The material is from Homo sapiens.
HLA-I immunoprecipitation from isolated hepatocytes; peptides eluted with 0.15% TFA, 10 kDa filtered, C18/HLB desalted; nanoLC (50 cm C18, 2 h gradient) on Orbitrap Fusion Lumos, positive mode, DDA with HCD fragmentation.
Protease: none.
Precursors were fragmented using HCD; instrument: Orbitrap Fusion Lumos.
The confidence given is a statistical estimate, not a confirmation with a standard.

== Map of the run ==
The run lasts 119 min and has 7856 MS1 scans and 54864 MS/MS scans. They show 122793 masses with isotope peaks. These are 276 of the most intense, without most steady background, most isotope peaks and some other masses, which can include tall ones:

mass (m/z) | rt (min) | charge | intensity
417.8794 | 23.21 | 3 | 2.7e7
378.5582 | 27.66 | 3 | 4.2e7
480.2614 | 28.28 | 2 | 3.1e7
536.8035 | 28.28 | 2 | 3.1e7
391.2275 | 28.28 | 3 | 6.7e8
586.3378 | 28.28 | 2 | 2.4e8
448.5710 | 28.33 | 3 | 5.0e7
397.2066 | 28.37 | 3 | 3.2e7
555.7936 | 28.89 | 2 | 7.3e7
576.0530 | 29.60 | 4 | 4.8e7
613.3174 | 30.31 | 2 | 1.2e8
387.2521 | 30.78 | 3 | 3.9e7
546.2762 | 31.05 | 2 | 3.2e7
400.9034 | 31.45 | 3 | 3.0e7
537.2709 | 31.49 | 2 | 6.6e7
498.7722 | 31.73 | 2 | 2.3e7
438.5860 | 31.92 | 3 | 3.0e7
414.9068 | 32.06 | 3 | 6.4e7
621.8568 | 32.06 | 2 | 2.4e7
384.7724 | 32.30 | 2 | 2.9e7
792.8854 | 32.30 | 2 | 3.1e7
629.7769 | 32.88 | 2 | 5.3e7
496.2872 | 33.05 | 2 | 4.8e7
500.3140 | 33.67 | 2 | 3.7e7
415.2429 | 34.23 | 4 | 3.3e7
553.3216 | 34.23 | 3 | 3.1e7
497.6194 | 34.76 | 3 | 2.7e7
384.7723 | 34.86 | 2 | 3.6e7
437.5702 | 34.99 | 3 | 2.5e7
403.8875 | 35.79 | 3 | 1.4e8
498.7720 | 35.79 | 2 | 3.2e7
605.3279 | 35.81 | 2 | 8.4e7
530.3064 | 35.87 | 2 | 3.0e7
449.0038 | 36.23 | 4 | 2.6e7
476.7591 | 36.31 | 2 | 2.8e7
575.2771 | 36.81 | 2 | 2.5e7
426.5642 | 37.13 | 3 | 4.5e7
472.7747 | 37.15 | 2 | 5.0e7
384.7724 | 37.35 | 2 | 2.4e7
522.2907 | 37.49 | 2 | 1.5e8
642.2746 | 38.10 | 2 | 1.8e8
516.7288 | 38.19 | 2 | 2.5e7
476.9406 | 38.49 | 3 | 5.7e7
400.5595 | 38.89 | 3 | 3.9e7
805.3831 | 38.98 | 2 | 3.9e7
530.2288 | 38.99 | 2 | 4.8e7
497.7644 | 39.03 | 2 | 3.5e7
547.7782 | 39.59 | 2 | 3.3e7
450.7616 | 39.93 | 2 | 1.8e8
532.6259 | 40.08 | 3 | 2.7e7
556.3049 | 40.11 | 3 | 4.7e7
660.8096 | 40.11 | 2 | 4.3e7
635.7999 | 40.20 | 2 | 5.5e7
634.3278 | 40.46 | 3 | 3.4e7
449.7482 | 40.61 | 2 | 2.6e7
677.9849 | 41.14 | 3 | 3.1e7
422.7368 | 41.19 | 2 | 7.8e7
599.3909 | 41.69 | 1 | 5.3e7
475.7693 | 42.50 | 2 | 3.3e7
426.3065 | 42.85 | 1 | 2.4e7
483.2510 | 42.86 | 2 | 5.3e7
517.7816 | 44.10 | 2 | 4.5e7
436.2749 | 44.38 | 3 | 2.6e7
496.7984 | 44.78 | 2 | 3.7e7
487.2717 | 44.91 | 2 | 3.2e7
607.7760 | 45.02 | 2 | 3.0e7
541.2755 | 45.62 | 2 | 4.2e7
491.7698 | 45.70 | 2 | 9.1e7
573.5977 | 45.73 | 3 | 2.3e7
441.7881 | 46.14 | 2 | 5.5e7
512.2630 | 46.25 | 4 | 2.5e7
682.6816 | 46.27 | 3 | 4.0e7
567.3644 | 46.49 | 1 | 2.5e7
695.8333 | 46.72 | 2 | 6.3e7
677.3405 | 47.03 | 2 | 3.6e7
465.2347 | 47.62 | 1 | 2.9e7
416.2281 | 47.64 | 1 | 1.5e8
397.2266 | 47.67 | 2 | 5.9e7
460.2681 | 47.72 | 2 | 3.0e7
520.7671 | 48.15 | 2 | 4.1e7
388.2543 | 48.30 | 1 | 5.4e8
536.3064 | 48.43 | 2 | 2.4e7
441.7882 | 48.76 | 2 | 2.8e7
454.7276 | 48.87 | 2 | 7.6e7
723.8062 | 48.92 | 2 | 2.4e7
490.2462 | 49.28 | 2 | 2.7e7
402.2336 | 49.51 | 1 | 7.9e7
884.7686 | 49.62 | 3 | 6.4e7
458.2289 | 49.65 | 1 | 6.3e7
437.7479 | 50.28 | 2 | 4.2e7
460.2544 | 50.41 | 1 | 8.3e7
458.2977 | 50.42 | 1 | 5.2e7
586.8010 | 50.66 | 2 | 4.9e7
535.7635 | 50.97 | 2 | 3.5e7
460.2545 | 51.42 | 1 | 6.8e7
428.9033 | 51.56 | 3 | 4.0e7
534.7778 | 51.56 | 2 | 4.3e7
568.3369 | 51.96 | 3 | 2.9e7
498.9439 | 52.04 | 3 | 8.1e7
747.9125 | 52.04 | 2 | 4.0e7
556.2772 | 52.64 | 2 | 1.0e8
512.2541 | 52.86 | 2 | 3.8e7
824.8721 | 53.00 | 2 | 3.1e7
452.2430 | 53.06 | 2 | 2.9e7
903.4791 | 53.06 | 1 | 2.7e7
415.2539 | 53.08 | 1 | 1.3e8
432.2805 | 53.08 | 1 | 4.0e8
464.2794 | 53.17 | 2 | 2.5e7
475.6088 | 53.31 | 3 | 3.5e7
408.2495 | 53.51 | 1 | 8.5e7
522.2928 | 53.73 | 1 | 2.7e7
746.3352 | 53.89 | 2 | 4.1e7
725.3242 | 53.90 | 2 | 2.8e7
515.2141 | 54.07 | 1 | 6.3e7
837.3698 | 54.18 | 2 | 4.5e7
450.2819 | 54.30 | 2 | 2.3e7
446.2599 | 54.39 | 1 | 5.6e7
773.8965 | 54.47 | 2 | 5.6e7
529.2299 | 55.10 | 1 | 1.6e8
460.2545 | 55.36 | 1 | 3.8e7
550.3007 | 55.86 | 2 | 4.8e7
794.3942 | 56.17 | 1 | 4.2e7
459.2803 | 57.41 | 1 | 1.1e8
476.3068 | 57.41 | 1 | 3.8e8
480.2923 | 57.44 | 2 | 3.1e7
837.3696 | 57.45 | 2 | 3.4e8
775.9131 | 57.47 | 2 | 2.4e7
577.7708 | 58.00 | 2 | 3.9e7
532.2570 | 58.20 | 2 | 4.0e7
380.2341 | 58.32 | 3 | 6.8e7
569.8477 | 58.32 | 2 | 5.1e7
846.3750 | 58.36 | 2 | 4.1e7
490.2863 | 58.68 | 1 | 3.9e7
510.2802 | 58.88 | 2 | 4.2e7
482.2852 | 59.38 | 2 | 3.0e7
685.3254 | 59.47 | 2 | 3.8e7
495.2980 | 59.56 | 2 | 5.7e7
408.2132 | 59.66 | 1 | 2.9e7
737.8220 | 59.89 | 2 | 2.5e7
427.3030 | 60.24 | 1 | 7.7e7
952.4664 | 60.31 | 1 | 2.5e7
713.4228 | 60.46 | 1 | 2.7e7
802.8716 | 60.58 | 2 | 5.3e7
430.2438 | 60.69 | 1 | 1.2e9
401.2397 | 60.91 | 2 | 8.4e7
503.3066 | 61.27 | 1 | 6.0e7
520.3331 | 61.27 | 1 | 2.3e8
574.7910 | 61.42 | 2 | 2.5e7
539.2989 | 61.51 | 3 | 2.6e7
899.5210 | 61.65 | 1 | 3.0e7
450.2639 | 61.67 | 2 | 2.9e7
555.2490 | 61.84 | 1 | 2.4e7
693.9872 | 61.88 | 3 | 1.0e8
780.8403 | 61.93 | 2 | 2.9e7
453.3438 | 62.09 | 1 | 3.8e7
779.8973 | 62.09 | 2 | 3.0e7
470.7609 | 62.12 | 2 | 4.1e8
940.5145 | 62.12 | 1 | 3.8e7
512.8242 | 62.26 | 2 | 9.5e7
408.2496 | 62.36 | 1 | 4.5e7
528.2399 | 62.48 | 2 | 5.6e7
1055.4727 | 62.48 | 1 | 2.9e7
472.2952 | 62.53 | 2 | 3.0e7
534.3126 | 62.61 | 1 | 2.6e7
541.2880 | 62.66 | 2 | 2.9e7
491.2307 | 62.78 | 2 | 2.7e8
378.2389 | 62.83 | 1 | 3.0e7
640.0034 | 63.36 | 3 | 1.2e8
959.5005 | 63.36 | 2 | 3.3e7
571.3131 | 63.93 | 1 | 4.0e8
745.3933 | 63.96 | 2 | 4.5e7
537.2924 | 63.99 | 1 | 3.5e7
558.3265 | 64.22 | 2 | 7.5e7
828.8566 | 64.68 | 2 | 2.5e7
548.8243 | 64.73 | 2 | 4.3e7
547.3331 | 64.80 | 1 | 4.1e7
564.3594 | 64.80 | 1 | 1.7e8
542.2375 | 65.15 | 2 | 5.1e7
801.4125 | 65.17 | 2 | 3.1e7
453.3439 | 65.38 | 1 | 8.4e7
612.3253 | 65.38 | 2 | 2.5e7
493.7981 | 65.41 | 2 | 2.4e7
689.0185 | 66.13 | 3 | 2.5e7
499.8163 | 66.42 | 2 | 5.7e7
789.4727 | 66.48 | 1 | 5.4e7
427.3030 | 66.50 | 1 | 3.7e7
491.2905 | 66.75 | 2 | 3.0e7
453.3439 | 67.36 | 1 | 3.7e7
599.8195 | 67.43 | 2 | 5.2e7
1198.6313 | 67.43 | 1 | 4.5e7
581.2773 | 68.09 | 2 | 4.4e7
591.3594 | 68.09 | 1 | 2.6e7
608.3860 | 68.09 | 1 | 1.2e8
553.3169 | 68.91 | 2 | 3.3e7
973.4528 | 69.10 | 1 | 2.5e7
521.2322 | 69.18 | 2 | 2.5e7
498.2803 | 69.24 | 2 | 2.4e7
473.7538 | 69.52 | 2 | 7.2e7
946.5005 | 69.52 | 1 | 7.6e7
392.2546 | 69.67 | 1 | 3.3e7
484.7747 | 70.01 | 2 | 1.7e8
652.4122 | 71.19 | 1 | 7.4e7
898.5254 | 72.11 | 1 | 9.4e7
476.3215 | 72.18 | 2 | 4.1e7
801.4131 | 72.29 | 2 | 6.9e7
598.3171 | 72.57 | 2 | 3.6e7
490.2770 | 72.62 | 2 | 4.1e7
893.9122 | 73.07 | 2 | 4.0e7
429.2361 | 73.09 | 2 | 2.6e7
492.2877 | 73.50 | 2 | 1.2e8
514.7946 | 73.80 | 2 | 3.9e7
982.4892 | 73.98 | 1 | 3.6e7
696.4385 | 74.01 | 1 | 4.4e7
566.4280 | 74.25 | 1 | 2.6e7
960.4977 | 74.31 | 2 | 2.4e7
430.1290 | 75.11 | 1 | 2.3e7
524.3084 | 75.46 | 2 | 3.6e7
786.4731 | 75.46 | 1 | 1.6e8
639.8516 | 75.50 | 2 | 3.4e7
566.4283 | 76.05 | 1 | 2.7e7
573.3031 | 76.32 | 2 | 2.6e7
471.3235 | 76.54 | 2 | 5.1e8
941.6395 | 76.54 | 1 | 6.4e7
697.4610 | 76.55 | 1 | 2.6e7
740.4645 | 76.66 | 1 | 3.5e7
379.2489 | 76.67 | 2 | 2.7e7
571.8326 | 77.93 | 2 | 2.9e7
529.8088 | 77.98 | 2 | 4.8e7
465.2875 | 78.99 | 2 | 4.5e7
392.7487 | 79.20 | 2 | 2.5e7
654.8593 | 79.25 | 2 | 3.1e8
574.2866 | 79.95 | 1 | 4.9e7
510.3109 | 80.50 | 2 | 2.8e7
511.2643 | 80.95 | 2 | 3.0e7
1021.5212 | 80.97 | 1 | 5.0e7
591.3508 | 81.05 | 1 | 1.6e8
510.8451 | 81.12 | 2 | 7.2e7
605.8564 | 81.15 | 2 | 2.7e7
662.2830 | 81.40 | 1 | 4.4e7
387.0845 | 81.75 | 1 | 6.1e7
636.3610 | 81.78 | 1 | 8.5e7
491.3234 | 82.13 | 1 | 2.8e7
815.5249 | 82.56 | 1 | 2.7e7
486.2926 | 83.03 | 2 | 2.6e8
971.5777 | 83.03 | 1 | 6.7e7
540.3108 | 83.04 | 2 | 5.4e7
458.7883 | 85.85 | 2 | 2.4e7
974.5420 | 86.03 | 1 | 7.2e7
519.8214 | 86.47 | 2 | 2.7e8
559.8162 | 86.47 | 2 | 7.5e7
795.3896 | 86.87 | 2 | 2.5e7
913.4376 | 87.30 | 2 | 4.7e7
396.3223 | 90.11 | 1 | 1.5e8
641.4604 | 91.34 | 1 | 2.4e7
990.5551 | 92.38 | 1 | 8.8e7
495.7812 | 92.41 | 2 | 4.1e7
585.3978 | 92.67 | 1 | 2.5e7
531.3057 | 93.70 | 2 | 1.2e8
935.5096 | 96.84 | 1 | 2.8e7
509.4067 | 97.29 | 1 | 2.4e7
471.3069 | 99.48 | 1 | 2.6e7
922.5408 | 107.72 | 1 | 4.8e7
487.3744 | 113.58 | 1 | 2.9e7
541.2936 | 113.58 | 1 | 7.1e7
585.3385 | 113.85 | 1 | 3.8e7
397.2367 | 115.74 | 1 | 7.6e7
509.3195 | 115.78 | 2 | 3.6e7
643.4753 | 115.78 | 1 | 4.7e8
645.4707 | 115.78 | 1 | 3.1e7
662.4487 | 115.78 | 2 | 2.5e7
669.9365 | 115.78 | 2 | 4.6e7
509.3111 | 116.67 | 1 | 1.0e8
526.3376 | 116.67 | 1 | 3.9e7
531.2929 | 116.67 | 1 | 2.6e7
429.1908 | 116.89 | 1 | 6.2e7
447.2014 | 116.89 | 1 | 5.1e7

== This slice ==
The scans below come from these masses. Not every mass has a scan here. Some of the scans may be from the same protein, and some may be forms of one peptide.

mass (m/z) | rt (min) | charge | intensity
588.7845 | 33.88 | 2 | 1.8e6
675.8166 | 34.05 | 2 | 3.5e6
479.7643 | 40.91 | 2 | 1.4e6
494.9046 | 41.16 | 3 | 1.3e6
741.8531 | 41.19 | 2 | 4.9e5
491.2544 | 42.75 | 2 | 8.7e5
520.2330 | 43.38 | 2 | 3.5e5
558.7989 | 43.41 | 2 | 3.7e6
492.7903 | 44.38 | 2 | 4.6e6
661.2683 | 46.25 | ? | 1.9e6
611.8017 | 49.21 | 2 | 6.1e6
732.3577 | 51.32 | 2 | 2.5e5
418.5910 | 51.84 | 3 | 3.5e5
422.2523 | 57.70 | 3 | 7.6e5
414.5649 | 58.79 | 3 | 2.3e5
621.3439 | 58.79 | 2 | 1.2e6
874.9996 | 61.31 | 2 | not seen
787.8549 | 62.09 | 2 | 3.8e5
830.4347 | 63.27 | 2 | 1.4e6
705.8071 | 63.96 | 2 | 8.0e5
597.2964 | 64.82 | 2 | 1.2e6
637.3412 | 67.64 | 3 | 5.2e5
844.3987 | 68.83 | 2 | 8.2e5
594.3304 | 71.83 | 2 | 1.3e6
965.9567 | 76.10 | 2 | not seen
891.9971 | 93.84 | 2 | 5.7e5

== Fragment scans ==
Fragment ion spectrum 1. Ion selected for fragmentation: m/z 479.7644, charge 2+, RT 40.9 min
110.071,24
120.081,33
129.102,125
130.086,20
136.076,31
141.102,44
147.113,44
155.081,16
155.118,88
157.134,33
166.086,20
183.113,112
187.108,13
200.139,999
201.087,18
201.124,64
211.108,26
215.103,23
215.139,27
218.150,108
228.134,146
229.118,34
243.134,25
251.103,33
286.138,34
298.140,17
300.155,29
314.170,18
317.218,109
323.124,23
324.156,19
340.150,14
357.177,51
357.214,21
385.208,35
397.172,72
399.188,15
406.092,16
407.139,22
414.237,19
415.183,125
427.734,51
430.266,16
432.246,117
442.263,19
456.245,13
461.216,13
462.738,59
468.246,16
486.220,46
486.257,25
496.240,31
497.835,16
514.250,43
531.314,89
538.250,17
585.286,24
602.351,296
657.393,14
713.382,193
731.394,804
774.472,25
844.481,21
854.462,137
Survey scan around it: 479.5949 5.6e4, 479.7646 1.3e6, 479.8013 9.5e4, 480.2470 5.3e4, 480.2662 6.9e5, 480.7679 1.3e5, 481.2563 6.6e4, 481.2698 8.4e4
Peak identities:
y1-H2O 129.102
y1-NH3 130.086
y1 147.113
internal VD-CO 187.108
a2 200.139
internal EA 201.087
y2-NH3 201.124
b2-NH3 211.108
internal VD 215.103
internal IE-CO 215.139
y2 218.150
b2 228.134
internal IE 243.134
internal AVD 286.138
internal EAV 300.155
internal IEA 314.170
y3 317.218
b3-NH3 340.150
b3 357.177
internal AVDV 385.208
y4-H2O 414.237
internal EAVD 415.183
y4 432.246
y5 531.314
y6 602.351
y7-H2O 713.382
y7 731.394
y8 844.481
Best match: NIEAVDVAK, 99%

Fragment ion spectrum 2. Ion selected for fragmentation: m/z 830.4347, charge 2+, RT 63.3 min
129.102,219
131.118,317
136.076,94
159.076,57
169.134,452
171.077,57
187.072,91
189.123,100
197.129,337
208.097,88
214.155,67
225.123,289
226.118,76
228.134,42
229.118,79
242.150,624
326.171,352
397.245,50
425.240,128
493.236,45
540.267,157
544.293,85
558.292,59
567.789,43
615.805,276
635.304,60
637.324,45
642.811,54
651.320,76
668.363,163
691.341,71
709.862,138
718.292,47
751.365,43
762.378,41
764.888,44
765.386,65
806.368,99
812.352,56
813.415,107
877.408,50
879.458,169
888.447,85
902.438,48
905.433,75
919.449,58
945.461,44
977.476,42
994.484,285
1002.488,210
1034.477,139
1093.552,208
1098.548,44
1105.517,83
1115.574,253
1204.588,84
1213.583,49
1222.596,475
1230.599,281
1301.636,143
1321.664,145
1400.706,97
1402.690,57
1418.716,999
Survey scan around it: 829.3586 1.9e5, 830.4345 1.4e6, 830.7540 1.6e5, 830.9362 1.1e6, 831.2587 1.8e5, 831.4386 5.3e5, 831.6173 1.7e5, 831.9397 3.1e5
Peak identities:
imm. Y 136.076
internal DA-CO 159.076
internal PV-CO 169.134
internal DA 187.072
y2 189.123
internal PV 197.129
a2 214.155
b2-NH3 225.123
internal QP 226.118
internal NI 228.134
internal VE 229.118
b2 242.150
internal PVE 326.171
internal PVEV 425.240
internal PVEVD 540.267
internal PVEVDK 668.363
y13(2+) 709.862
y7 751.365
y14-H2O(2+) 764.888
y14-H2O(2+) 13C 765.386
y8 879.458
y9 994.484
y10 1093.552
y11-H2O 1204.588
y11 1222.596
y12 1321.664
y13-H2O 1400.706
y13 1418.716
Best match: IQPVEVDKYGNIDAV, 99%

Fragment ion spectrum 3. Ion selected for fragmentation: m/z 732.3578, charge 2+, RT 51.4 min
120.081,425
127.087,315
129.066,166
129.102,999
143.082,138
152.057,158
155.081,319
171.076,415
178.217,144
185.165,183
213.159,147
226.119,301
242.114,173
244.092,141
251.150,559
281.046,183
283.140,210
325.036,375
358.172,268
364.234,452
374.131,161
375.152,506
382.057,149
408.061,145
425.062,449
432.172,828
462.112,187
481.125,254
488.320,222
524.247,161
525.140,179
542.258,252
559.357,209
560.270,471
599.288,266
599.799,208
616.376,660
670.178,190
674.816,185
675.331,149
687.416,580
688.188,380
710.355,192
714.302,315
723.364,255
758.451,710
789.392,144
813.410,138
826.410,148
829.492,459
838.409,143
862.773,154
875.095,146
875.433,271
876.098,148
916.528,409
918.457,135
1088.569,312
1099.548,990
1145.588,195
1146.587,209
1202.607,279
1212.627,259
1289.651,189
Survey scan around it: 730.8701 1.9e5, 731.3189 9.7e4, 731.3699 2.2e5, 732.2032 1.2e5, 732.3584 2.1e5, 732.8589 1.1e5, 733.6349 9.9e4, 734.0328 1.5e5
Peak identities:
b3-H2O 244.092
y4 488.320
y5 559.357
y6 616.376
y7 687.416
precursor-H2O(2+) 723.364
y8 758.451
y9 829.492
y10 916.528
y12 1088.569
y13 1145.588
y13 13C 1146.587
y14 1202.607
y15 1289.651
Best match: SSSGGGDSAAAGASRLL, 99%

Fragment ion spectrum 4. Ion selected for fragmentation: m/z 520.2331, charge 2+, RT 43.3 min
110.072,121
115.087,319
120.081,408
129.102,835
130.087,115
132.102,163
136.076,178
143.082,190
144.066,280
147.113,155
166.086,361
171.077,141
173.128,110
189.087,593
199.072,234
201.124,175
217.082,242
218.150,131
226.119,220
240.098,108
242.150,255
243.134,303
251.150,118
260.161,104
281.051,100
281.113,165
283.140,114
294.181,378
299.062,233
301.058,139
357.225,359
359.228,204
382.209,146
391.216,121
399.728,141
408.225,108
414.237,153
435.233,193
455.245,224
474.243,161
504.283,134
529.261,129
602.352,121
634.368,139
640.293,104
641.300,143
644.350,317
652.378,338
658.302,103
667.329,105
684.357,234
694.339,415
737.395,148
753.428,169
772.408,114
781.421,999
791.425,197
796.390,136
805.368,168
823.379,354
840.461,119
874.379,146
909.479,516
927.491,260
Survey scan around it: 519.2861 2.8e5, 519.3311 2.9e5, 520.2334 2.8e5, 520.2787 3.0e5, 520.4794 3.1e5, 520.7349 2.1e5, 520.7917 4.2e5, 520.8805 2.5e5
Peak identities:
imm. F 120.081
y1 166.086
a2 189.087
b2-H2O 199.072
b2 217.082
y2 281.113
internal EGKV 414.237
y6 694.339
y7-H2O 805.368
y7 823.379
b8 874.379
Best match: DTEGKVEDF, 99%

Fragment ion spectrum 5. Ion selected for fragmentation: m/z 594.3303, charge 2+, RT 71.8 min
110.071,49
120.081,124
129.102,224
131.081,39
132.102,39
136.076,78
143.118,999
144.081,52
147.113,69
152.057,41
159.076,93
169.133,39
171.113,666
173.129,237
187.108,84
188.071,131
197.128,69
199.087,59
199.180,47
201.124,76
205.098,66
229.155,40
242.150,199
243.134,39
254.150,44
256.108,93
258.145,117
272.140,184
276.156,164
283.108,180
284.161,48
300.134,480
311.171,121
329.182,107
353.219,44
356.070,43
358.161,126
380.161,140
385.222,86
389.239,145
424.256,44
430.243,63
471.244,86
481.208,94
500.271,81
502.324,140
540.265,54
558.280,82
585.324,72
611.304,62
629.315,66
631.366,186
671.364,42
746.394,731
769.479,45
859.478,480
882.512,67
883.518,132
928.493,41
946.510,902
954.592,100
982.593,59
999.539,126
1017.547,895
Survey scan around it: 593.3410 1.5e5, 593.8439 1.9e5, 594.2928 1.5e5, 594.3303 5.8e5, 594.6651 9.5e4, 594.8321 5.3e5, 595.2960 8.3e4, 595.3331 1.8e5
Peak identities:
y1-H2O 129.102
internal AS-CO 131.081
a2 143.118
y1 147.113
internal AS 159.076
b2 171.113
internal SI-CO 173.129
internal SI 201.124
b3 242.150
internal EL 243.134
y2-H2O 258.145
y2 276.156
b4-H2O 311.171
b4 329.182
internal IDE 358.161
y3 389.239
b5-H2O 424.256
y7(2+) 430.243
internal IDEL 471.244
y9-H2O(2+) 500.271
y4 502.324
precursor-H2O(2+) 585.324
y5 631.366
y6 746.394
y7 859.478
y8-H2O 928.493
y8 946.510
y9-H2O 999.539
y9 1017.547
Best match: GLASIDELIEK, 99%

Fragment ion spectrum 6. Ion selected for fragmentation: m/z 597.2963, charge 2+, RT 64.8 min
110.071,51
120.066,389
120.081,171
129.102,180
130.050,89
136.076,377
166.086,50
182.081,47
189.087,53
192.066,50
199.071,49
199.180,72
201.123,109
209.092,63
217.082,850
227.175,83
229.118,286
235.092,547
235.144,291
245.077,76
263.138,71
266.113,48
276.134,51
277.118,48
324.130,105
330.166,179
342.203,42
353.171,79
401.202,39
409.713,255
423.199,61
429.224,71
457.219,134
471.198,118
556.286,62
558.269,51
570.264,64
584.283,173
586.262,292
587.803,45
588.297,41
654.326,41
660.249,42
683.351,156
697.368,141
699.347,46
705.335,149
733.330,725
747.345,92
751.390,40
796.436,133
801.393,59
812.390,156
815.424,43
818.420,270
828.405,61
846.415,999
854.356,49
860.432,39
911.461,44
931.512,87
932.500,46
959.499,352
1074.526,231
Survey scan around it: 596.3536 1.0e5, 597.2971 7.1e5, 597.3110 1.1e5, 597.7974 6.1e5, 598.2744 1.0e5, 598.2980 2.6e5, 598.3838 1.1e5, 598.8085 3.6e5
Peak identities:
imm. H 110.071
y1 120.066
imm. F 120.081
imm. Y 136.076
internal IL-CO 199.180
internal LD-CO 201.123
y2-H2O 217.082
internal IL 227.175
internal LD 229.118
y2 235.092
a2 235.144
b2 263.138
internal EF 277.118
internal GHE 324.130
y3-H2O 330.166
internal ILD 342.203
internal VGHE 423.199
a4 429.224
b4 457.219
internal GHEF 471.198
a5 558.269
b5 586.262
a6 705.335
b6 733.330
a7 818.420
b7-H2O 828.405
b7 846.415
b8 959.499
b9 1074.526
Best match: YVGHEFILDT, 99%

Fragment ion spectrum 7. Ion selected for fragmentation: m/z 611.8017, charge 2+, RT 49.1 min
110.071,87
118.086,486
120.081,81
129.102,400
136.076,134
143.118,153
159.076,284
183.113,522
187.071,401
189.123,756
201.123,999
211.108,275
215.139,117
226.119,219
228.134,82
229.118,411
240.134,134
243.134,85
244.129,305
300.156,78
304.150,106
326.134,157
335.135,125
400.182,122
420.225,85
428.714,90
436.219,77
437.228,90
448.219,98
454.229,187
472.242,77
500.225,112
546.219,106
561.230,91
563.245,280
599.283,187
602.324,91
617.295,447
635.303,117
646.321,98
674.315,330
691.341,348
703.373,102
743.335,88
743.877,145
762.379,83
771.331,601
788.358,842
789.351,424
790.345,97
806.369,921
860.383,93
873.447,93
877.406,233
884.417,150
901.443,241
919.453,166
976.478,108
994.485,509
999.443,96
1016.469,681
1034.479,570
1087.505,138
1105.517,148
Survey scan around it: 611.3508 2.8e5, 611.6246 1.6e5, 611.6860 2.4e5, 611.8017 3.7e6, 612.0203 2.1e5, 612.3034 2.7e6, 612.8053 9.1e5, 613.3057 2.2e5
Peak identities:
y1 118.086
imm. Y 136.076
internal DA-CO 159.076
internal DA 187.071
y2 189.123
a2 201.123
b2-H2O 211.108
internal NI 228.134
b2 229.118
internal DK 244.129
internal IDA 300.156
y3 304.150
b3-H2O 326.134
internal YGN 335.135
internal GNID 400.182
internal YGNI 448.219
b4-H2O 454.229
b4 472.242
b5-H2O 617.295
b5 635.303
b6-H2O 674.315
b7-H2O 788.358
b7 806.369
b8-H2O 901.443
b8 919.453
y9-H2O 976.478
y9 994.485
b9-H2O 1016.469
b9 1034.479
b10-H2O 1087.505
b10 1105.517
Best match: EVDKYGNIDAV, 99%

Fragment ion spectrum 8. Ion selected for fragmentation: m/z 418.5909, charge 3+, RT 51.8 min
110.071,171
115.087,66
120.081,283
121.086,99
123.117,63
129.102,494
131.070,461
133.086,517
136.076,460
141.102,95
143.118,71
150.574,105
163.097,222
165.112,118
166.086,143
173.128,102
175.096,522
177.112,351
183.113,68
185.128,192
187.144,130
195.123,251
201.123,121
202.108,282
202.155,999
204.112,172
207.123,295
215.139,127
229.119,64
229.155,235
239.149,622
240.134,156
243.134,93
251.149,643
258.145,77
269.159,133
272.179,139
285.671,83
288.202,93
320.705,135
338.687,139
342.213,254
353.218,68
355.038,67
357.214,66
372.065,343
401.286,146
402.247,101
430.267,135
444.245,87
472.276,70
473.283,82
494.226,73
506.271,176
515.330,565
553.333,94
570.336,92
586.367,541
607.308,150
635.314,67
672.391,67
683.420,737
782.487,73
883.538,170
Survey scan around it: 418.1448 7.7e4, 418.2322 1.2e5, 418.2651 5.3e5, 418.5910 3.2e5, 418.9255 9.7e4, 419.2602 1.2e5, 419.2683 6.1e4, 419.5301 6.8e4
Peak identities:
b3-H2O(2+) 177.112
a2 215.139
b2 243.134
y2 288.202
y6(2+) 342.213
b3-H2O 353.218
y3 401.286
b4 472.276
y4 515.330
b5-H2O 553.333
y5 586.367
y6 683.420
y7 782.487
y8 883.538
Best match: IEKTVPANIRL, 99%

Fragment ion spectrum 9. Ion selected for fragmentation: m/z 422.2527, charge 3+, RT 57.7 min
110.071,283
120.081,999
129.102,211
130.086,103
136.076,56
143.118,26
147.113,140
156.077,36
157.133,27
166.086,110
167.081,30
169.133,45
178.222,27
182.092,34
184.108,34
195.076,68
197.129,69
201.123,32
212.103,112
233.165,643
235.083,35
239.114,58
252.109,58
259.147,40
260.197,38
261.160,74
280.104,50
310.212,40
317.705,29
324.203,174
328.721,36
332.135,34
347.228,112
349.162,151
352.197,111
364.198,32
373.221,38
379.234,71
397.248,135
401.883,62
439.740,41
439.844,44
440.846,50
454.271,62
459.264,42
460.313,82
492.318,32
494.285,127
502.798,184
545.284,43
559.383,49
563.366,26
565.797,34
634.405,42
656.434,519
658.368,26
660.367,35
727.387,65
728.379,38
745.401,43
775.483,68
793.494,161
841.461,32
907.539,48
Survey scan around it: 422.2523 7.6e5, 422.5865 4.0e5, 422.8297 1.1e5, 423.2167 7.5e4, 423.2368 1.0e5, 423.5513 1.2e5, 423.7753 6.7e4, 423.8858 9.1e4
Peak identities:
imm. H 110.071
imm. F 120.081
y1-H2O 129.102
y1-NH3 130.086
y1 147.113
internal PV-CO 169.133
internal PN-CO 184.108
internal PV 197.129
internal IS 201.123
internal PN 212.103
a2 233.165
internal NH 252.109
y2 260.197
b2 261.160
internal PVI 310.212
y6(2+) 328.721
y3 347.228
internal PNH 349.162
y7(2+) 397.248
y8(2+) 454.271
y4 460.313
y9-NH3(2+) 494.285
y9(2+) 502.798
internal PNHPV 545.284
y5 559.383
y6 656.434
internal PNHPVI 658.368
y7-H2O 775.483
y7 793.494
y8 907.539
Best match: FLPNHPVISLK, 99%

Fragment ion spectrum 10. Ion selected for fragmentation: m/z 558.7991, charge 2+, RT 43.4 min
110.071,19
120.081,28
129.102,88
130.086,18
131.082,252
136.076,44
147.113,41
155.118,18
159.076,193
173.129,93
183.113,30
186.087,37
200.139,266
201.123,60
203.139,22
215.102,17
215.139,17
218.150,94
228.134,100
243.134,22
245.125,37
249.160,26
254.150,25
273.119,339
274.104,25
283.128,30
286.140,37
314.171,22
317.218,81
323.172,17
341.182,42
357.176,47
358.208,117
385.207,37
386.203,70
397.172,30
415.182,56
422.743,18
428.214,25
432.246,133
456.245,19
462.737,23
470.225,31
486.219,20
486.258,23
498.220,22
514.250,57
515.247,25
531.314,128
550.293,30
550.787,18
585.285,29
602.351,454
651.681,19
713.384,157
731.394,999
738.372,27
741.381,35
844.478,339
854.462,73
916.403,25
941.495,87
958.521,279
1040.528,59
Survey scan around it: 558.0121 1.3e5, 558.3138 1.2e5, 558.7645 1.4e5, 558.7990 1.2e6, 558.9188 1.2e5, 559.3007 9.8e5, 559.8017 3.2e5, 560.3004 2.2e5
Against scan 1, this peptide measures about 158.07 Da heavier. Recurring here: scan 1's y1, y2, y3, y4, y5, y6, y7 and y8. Shifted by that mass: that scan's b2 to 386.203 (b4 here), b3 to 515.247 (b5 here).
Peak identities:
y1-H2O 129.102
y1-NH3 130.086
a2 131.082
y1 147.113
b2 159.076
internal AN 186.087
y2-H2O 200.139
y2-NH3 201.123
internal VD 215.102
internal IE-CO 215.139
y2 218.150
internal NI 228.134
internal IE 243.134
a3 245.125
b3 273.119
internal AVD 286.140
internal IEA 314.171
y3 317.218
internal NIE 357.176
a4 358.208
internal AVDV 385.207
b4 386.203
internal EAVD 415.182
y8(2+) 422.743
internal ANIE 428.214
y4 432.246
b5-NH3 498.220
b5 515.247
y5 531.314
y6 602.351
y7-H2O 713.384
y7 731.394
y8 844.478
y9-NH3 941.495
y9 958.521
Best match: SANIEAVDVAK, 99%

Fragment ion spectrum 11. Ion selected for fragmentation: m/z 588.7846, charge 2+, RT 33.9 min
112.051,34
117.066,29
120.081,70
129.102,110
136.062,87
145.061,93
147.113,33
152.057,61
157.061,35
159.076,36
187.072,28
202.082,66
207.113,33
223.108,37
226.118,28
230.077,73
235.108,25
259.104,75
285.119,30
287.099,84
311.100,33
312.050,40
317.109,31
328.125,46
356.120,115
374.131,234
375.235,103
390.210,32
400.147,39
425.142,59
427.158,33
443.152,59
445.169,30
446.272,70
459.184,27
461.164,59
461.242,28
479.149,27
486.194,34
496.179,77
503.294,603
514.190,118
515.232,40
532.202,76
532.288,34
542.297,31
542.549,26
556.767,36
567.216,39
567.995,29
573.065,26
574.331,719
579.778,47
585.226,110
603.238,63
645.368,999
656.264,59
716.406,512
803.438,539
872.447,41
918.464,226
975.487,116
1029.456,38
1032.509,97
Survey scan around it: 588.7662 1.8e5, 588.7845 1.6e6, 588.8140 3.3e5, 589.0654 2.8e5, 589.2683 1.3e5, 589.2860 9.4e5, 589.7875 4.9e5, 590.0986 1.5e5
Peak identities:
a2 117.066
b2 145.061
internal SA 159.076
b3 202.082
internal GGD 230.077
b4 259.104
internal GGGD 287.099
internal GGDS 317.109
b5-H2O 356.120
b5 374.131
y3 375.235
b6-H2O 443.152
y4 446.272
b6 461.164
y5 503.294
b7-H2O 514.190
b7 532.202
y6 574.331
precursor-H2O(2+) 579.778
b8-H2O 585.226
b8 603.238
y7 645.368
b9-H2O 656.264
y8 716.406
y9 803.438
y10 918.464
y11 975.487
y12 1032.509
Best match: SGGGDSAAAGASRL, 99%

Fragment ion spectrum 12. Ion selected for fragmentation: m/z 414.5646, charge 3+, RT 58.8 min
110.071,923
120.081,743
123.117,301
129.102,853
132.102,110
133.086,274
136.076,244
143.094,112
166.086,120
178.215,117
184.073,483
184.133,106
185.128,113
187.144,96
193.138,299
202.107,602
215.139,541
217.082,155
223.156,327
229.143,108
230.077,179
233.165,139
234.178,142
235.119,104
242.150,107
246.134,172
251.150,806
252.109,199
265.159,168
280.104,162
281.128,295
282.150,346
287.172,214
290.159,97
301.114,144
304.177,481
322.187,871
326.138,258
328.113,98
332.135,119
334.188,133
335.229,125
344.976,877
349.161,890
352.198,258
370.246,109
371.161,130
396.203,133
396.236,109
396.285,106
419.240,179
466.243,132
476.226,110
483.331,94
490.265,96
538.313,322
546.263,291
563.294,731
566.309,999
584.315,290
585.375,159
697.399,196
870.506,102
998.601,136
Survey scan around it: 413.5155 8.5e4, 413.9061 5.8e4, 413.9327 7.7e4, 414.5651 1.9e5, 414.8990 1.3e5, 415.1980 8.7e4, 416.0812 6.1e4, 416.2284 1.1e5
Peak identities:
imm. H 110.071
imm. F 120.081
internal LA 185.128
y2 215.139
a2 223.156
internal HP 235.119
b2 251.150
internal NH 252.109
y5(2+) 282.150
b3-H2O 304.177
b3 322.187
y3-H2O 334.188
internal PNH 349.161
y3 352.198
b4 419.240
y4 466.243
a5 538.313
y5-NH3 546.263
y5 563.294
b5 566.309
Best match: HLAPFLPNHPV, 99%

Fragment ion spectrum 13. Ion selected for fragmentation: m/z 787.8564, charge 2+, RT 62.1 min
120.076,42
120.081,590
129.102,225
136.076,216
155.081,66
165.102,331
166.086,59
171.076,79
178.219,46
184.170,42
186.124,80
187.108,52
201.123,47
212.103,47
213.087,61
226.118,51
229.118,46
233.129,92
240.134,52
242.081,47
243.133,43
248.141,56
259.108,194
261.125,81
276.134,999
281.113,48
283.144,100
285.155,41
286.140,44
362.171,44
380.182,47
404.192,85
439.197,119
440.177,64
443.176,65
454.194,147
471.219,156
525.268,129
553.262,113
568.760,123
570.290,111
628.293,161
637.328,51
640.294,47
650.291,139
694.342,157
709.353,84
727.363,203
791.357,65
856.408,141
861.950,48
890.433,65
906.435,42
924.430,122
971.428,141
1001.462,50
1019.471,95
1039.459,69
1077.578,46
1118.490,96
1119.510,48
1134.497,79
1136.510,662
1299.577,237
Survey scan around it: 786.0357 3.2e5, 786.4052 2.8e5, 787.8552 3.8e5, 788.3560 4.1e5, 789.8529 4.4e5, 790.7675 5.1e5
Against scan 4, the neutral mass is about 535.25 Da heavier. Shared peaks include scan 4's y1, y2 and y6.
Peak identities:
imm. F 120.081
imm. Y 136.076
y1 166.086
internal GK 186.124
internal VE-CO 201.123
internal PD 213.087
internal VE 229.118
internal YP-CO 233.129
a2 248.141
b2-NH3 259.108
internal YP 261.125
b2 276.134
y2 281.113
b3 439.197
internal PDTE 443.176
y10(2+) 568.760
internal PDTEGK 628.293
y11(2+) 650.291
y6 694.342
y8 924.430
y9 1039.459
y10-H2O 1118.490
y10 1136.510
y11 1299.577
Best match: FQYPDTEGKVEDF, 99%

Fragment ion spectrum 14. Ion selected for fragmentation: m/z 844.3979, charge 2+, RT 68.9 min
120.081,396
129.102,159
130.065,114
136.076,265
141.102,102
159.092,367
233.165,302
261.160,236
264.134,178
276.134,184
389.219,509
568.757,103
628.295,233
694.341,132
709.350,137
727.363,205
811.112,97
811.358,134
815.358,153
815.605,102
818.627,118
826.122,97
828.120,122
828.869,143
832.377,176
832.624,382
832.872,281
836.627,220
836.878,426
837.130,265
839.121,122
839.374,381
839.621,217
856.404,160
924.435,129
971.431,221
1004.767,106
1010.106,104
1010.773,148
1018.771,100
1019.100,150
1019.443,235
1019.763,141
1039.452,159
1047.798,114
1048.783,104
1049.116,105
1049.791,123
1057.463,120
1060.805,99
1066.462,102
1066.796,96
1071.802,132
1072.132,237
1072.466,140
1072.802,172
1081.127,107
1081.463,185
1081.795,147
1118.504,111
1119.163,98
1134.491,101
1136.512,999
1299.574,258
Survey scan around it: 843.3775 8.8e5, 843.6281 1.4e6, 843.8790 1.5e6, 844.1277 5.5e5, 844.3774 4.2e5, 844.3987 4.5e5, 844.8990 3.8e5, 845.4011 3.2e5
Relative to scan 13, this peptide measures about 113.08 Da heavier. Recurring here: scan 13's y6, y8, y9, y10, y10(2+) and y11. Moved by the same mass: scan 13's b2 to 389.219 (b3 here).
Peak identities:
imm. F 120.081
imm. Y 136.076
a2 233.165
b2 261.160
b3 389.219
y10(2+) 568.757
internal PDTEGK 628.295
y6 694.341
y8 924.435
y9 1039.452
y10-H2O 1118.504
y10 1136.512
y11 1299.574
Best match: LFQYPDTEGKVEDF, 90%

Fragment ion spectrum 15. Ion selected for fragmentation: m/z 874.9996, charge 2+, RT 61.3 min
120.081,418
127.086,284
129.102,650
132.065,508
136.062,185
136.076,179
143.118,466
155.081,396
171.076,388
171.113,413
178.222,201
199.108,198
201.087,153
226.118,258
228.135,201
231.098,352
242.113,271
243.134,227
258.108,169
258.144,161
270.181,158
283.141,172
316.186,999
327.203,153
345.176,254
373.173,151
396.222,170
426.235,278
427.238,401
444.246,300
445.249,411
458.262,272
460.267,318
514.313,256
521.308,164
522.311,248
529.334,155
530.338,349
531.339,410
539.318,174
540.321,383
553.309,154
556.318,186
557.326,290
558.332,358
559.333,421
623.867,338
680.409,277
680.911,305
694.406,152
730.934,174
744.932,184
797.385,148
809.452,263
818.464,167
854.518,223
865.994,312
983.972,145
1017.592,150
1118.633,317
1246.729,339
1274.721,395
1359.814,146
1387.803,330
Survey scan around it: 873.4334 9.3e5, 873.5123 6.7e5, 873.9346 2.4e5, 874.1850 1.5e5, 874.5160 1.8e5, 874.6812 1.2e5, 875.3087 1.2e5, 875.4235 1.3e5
Peak identities:
imm. Y 136.076
a2 143.118
b2 171.113
y2-H2O 243.134
internal TGV 258.144
b3 270.181
internal VVQ 327.203
b13(2+) 694.406
b14(2+) 744.932
b15(2+) 809.452
b8 854.518
precursor-H2O(2+) 865.994
b9 1017.592
b10 1118.633
a12 1246.729
b12 1274.721
a13 1359.814
b13 1387.803
Best match: AVVQTRAKYTGVLTEL, 99%

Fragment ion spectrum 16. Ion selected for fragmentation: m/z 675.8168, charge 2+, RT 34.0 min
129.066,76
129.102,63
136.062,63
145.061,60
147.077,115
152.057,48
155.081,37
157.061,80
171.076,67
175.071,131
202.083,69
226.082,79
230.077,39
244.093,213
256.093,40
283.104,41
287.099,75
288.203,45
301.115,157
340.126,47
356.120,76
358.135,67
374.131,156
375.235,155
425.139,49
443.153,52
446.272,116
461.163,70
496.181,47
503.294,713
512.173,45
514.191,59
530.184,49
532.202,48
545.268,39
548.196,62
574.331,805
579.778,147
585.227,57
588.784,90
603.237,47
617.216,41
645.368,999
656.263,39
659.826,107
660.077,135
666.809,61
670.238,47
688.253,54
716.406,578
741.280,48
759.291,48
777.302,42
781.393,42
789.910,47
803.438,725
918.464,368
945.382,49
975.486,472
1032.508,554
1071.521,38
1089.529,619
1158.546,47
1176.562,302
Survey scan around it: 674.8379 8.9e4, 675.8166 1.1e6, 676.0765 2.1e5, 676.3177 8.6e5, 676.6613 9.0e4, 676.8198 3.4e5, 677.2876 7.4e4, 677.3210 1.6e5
Compared with scan 3, the neutral mass is about 113.08 Da lighter. Moved by the same mass: scan 3's y4 to 375.235 (y3 here), y5 to 446.272 (y4 here), y6 to 503.294 (y5 here), y7 to 574.331 (y6 here), y8 to 645.368 (y7 here).
Peak identities:
internal AG 129.066
internal SG 145.061
a2 147.077
b2-H2O 157.061
b2 175.071
internal SGG 202.083
internal GGD 230.077
b3-H2O 244.093
internal GGGD 287.099
y2 288.203
b4-H2O 301.115
b5-H2O 358.135
y3 375.235
y4 446.272
y5 503.294
b7-H2O 530.184
y13(2+) 545.268
b7 548.196
y6 574.331
y14-H2O(2+) 579.778
y14(2+) 588.784
b8-H2O 617.216
y7 645.368
precursor-H2O(2+) 666.809
b9-H2O 688.253
y8 716.406
b10-H2O 759.291
b10 777.302
y9 803.438
y10 918.464
y11 975.486
y12 1032.508
y13-H2O 1071.521
y13 1089.529
y14-H2O 1158.546
y14 1176.562
Best match: SSSGGGDSAAAGASRL, 99%

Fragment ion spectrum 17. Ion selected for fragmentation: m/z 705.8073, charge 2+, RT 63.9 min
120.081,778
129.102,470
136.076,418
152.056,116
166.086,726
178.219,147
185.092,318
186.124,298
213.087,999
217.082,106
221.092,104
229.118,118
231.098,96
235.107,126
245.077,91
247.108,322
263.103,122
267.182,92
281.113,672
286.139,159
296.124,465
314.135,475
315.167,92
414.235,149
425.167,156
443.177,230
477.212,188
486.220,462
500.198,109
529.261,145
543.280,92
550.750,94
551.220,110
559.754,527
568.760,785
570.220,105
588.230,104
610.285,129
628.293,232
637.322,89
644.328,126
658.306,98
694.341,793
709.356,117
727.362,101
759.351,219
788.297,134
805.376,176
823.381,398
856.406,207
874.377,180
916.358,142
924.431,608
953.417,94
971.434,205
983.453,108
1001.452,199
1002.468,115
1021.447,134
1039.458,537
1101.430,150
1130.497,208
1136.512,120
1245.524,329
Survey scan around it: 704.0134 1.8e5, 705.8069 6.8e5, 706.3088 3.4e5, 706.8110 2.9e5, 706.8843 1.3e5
Compared with scan 13, the neutral mass is about 164.10 Da lighter. Shared peaks include scan 13's y1, y2, y6, y8, y9, y10 and y10(2+).
Peak identities:
imm. F 120.081
imm. Y 136.076
y1 166.086
internal PD-CO 185.092
internal GK 186.124
internal PD 213.087
internal DT 217.082
internal VE 229.118
internal TE 231.098
internal ED 245.077
a2 247.108
y2-H2O 263.103
y2 281.113
internal PDT-H2O 296.124
internal PDT 314.135
internal EGK 315.167
internal EGKV 414.235
internal PDTE 443.177
internal PDTEG 500.198
y10-H2O(2+) 559.754
y10(2+) 568.760
b5-H2O 570.220
b5 588.230
internal PDTEGK 628.293
y5 637.322
y6 694.341
y7-H2O 805.376
y7 823.381
y8 924.431
b9-H2O 983.453
b9 1001.452
y9-H2O 1021.447
y9 1039.458
b10 1130.497
y10 1136.512
b11 1245.524
Best match: (pyro)-QYPDTEGKVEDF, 99%

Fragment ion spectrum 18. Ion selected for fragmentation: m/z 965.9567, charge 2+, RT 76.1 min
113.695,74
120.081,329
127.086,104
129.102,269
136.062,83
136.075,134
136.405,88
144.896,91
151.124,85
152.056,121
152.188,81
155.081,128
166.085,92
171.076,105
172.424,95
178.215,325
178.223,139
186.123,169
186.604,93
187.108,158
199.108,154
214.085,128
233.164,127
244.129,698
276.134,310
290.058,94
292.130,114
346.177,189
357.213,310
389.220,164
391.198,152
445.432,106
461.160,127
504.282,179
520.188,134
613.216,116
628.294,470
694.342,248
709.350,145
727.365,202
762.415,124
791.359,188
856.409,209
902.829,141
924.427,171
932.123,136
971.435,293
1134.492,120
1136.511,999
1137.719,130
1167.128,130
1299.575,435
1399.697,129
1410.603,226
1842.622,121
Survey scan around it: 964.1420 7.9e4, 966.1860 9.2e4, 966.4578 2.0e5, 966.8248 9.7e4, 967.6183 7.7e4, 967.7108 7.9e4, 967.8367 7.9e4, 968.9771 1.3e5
Compared with scan 14, this peptide measures about 243.12 Da heavier. Shared peaks include that scan's y6, y8, y10 and y11. Moved by the same mass: scan 14's b2 to 504.282 (b5 here).
Peak identities:
imm. F 120.081
imm. Y 136.075
y1 166.085
b3 244.129
b4 357.213
internal LFQ 389.220
b5 504.282
internal PDTEGK 628.294
y6 694.342
y8 924.427
y10 1136.511
y11 1299.575
y12-NH3 1410.603
Best match: SGVLFQYPDTEGKVEDF, 99%

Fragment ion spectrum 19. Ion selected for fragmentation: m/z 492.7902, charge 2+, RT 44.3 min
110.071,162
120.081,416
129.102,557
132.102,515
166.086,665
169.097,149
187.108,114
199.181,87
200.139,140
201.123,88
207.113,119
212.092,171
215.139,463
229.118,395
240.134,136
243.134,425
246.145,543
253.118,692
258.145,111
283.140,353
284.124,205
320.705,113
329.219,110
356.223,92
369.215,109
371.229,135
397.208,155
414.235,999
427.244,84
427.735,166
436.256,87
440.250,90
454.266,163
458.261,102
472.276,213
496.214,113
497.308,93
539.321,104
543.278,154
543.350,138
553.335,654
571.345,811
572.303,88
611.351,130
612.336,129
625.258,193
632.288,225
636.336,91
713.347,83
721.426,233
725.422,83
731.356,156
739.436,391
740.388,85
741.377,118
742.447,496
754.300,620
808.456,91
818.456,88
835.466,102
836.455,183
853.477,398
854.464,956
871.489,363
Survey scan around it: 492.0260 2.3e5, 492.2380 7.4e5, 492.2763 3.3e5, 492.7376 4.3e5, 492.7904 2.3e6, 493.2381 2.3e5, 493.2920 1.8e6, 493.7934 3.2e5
Relative to scan 8, this peptide measures about 269.19 Da lighter. The peaks in common include that scan's b2 and b4. Shifted by that mass: that scan's y3 to 132.102 (y1 here), y4 to 246.145 (y2 here), y6 to 414.235 (y4 here).
Peak identities:
y1 132.102
internal PA 169.097
internal TV 201.123
a2 215.139
y2-NH3 229.118
internal EK-H2O 240.134
b2 243.134
y2 246.145
internal EK 258.145
internal PAN 283.140
internal KTV 329.219
internal TVPA 369.215
b3 371.229
y4-NH3 397.208
y4 414.235
b8(2+) 427.244
y8-NH3(2+) 427.735
b4-H2O 454.266
internal EKTV 458.261
b4 472.276
a5 543.350
b5-H2O 553.335
b5 571.345
b7-H2O 721.426
y7-NH3 725.422
b7 739.436
y7 742.447
b8-H2O 835.466
b8-NH3 836.455
b8 853.477
y8-NH3 854.464
y8 871.489
Best match: IEKTVPANI, 99%

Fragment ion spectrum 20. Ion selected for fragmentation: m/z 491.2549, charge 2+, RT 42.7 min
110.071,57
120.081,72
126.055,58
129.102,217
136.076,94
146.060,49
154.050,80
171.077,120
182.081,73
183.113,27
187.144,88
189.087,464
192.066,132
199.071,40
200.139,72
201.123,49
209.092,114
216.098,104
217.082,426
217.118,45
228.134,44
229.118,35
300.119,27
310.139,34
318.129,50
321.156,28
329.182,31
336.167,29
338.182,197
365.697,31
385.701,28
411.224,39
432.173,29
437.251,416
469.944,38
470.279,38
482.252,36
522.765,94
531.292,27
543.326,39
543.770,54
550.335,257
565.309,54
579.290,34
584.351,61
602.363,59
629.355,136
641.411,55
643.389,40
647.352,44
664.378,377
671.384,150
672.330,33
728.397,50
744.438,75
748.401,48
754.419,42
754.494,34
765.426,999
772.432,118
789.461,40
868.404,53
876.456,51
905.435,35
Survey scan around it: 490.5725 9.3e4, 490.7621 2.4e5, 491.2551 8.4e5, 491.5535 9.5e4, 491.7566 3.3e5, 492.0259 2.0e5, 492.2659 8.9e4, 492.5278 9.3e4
Peak identities:
imm. Y 136.076
y1 182.081
a2 189.087
b2-H2O 199.071
internal NI-CO 200.139
internal TN 216.098
b2 217.082
internal NI 228.134
b3-H2O 300.119
b3 318.129
y2-NH3 321.156
internal TNI 329.182
y2 338.182
b4 432.173
y3 437.251
precursor-H2O(2+) 482.252
y4 550.335
y5-NH3 647.352
y5 664.378
y6-NH3 748.401
y6 765.426
y7-H2O 876.456
Best match: SETNIVRY, 99%

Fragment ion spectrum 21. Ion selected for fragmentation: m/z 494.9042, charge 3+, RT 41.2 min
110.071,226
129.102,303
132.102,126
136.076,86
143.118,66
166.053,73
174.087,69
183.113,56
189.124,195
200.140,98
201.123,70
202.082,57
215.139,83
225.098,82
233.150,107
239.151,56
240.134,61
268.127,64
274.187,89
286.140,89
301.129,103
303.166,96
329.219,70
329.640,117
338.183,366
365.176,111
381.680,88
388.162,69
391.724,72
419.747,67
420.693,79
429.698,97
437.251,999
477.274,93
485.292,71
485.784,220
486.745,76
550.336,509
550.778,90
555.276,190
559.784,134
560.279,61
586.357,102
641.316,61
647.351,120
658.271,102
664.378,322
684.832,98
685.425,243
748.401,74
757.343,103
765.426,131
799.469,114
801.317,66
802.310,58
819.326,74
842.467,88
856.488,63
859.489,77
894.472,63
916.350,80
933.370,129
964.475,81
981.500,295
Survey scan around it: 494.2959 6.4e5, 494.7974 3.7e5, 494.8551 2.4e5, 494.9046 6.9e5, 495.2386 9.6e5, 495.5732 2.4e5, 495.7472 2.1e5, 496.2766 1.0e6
Compared with scan 20, the neutral mass is about 501.20 Da heavier. The peaks in common include that scan's y2, y3, y4, y5 and y6. Shifted by that mass: scan 20's b3 to 819.326 (b7 here), b4 to 933.370 (b8 here).
Peak identities:
imm. H 110.071
imm. Y 136.076
a2 174.087
b2 202.082
internal HS 225.098
internal YH 301.129
y2 338.183
internal SYH 388.162
y3 437.251
y4 550.336
y9-H2O(2+) 550.778
y9(2+) 559.784
y10(2+) 641.316
y5-NH3 647.351
y5 664.378
y11(2+) 684.832
y6-NH3 748.401
y6 765.426
b7-H2O 801.317
b7 819.326
y7 894.472
b8-NH3 916.350
b8 933.370
y8-NH3 964.475
y8 981.500
Best match: NSYHSETNIVRY, 99%
Another precursor seems to contribute: KTKDIVNGL (2+), giving y1 132.102, y2 189.124, y3 303.166, b5 586.357, b6 685.425, b7 799.469, b8 856.488, y8 859.489

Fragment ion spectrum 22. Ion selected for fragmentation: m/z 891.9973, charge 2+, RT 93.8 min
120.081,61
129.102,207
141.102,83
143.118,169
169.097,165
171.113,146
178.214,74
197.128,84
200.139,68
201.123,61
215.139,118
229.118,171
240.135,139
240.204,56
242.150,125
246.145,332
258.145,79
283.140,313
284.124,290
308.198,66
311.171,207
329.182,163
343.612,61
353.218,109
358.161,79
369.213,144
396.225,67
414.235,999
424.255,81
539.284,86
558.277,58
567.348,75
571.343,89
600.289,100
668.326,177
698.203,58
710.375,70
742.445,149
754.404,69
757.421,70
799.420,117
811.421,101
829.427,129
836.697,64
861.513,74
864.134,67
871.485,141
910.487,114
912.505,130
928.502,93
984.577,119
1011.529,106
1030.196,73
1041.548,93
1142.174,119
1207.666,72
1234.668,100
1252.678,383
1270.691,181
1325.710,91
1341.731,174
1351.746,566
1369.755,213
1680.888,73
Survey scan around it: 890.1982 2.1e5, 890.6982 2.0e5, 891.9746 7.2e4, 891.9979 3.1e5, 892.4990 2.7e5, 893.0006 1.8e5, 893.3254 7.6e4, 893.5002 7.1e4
Against scan 5, the neutral mass is about 595.33 Da heavier. Shared peaks include scan 5's b2, b3 and b4. Moved by the same mass: that scan's y1 to 742.445 (y7 here), y2 to 871.485 (y8 here), y3 to 984.577 (y9 here), y6 to 1341.731 (y12 here).
Peak identities:
internal PA-CO 141.102
a2 143.118
internal PA 169.097
b2 171.113
internal VP 197.128
internal SI 201.123
y2-NH3 229.118
internal EK-H2O 240.135
b3 242.150
y2 246.145
internal EK 258.145
internal PAN 283.140
b4-H2O 311.171
b4 329.182
internal IDE 358.161
internal TVPA 369.213
y4-H2O 396.225
y4 414.235
b5-H2O 424.255
b6-H2O 539.284
b7-H2O 668.326
y7 742.445
b8 799.420
y8 871.485
b9 912.505
y9 984.577
b10 1041.548
b12-H2O 1252.678
b12 1270.691
y12 1341.731
b13-H2O 1351.746
b13 1369.755
Best match: GLASIDELIEKTVPANI, 99%

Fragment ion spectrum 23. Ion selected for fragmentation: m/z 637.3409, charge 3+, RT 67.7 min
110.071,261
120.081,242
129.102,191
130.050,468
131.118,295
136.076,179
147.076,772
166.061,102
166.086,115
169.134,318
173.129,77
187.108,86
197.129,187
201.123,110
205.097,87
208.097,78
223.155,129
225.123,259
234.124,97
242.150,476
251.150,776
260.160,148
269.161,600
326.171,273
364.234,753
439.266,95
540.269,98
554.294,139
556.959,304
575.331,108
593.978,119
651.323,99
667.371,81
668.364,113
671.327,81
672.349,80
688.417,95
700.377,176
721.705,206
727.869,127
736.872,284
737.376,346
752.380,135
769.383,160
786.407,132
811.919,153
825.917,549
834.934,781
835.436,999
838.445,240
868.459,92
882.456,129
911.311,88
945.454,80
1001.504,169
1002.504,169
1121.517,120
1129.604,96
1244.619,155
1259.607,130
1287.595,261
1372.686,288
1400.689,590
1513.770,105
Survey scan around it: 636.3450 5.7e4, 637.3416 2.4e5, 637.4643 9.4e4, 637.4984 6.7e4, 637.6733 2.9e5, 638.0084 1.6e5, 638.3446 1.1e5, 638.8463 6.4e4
Against scan 2, this peptide measures about 250.15 Da heavier. Recurring here: that scan's b2. Shifted by that mass, divided by the ion's charge: that scan's y2 to 439.266 (y4 here), y7 to 1001.504 (y9 here), y9 to 1244.619 (y11 here), y13(2+) to 834.934 (y15(2+) here).
Peak identities:
imm. H 110.071
imm. Y 136.076
b2-NH3 225.123
b2 242.150
y2-H2O 251.150
y2 269.161
internal PVE 326.171
y4 439.266
internal PVEVD 540.269
y5 554.294
y15(3+) 556.959
y6 667.371
internal PVEVDK 668.364
y12(2+) 672.349
b13-NH3(2+) 727.869
y13(2+) 736.872
y13(2+) 13C 737.376
y14(2+) 786.407
y15(2+) 834.934
y15(2+) 13C 835.436
y8 838.445
y9 1001.504
y9 13C 1002.504
y11 1244.619
Best match: IQPVEVDKYGNIDAVHL, 99%

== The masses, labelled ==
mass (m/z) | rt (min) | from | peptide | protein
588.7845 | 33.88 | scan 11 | SGGGDSAAAGASRL | GLDC
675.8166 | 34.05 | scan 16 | SSSGGGDSAAAGASRL | GLDC
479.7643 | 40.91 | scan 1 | NIEAVDVAK | GLDC
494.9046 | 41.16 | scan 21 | NSYHSETNIVRY | GLDC
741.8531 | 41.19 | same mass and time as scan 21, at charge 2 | NSYHSETNIVRY | GLDC
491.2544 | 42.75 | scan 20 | SETNIVRY | GLDC
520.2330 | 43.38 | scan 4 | DTEGKVEDF | GLDC
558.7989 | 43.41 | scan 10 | SANIEAVDVAK | GLDC
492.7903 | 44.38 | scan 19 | IEKTVPANI | GLDC
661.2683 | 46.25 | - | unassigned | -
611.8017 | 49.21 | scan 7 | EVDKYGNIDAV | GLDC
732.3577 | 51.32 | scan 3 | SSSGGGDSAAAGASRLL | GLDC
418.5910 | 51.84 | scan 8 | IEKTVPANIRL | GLDC
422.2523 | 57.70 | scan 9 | FLPNHPVISLK | GLDC
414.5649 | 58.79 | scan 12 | HLAPFLPNHPV | GLDC
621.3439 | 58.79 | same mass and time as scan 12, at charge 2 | HLAPFLPNHPV | GLDC
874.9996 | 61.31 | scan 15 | AVVQTRAKYTGVLTEL | GLDC
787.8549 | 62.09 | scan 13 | FQYPDTEGKVEDF | GLDC
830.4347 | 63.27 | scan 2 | IQPVEVDKYGNIDAV | GLDC
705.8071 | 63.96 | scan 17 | (pyro)-QYPDTEGKVEDF | GLDC
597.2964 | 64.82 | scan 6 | YVGHEFILDT | GLDC
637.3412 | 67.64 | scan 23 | IQPVEVDKYGNIDAVHL | GLDC
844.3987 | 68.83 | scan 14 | LFQYPDTEGKVEDF | GLDC
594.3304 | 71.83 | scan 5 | GLASIDELIEK | GLDC
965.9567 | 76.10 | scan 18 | SGVLFQYPDTEGKVEDF | GLDC
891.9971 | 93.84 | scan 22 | GLASIDELIEKTVPANI | GLDC

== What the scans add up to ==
- Scans 1, 2, 3, 4, 5, 6, 7, 8, 9, 10, 11, 12, 13, 14, 15, 16, 17, 18, 19, 20, 21, 22 and 23: 23 peptides of Glycine dehydrogenase (decarboxylating), mitochondrial (GLDC, P23378). These scans cover residues 37-53, 83-101, 231-246, 260-276, 526-537, 665-681, 775-789, 858-867 and 873-883 of its 1020 residues.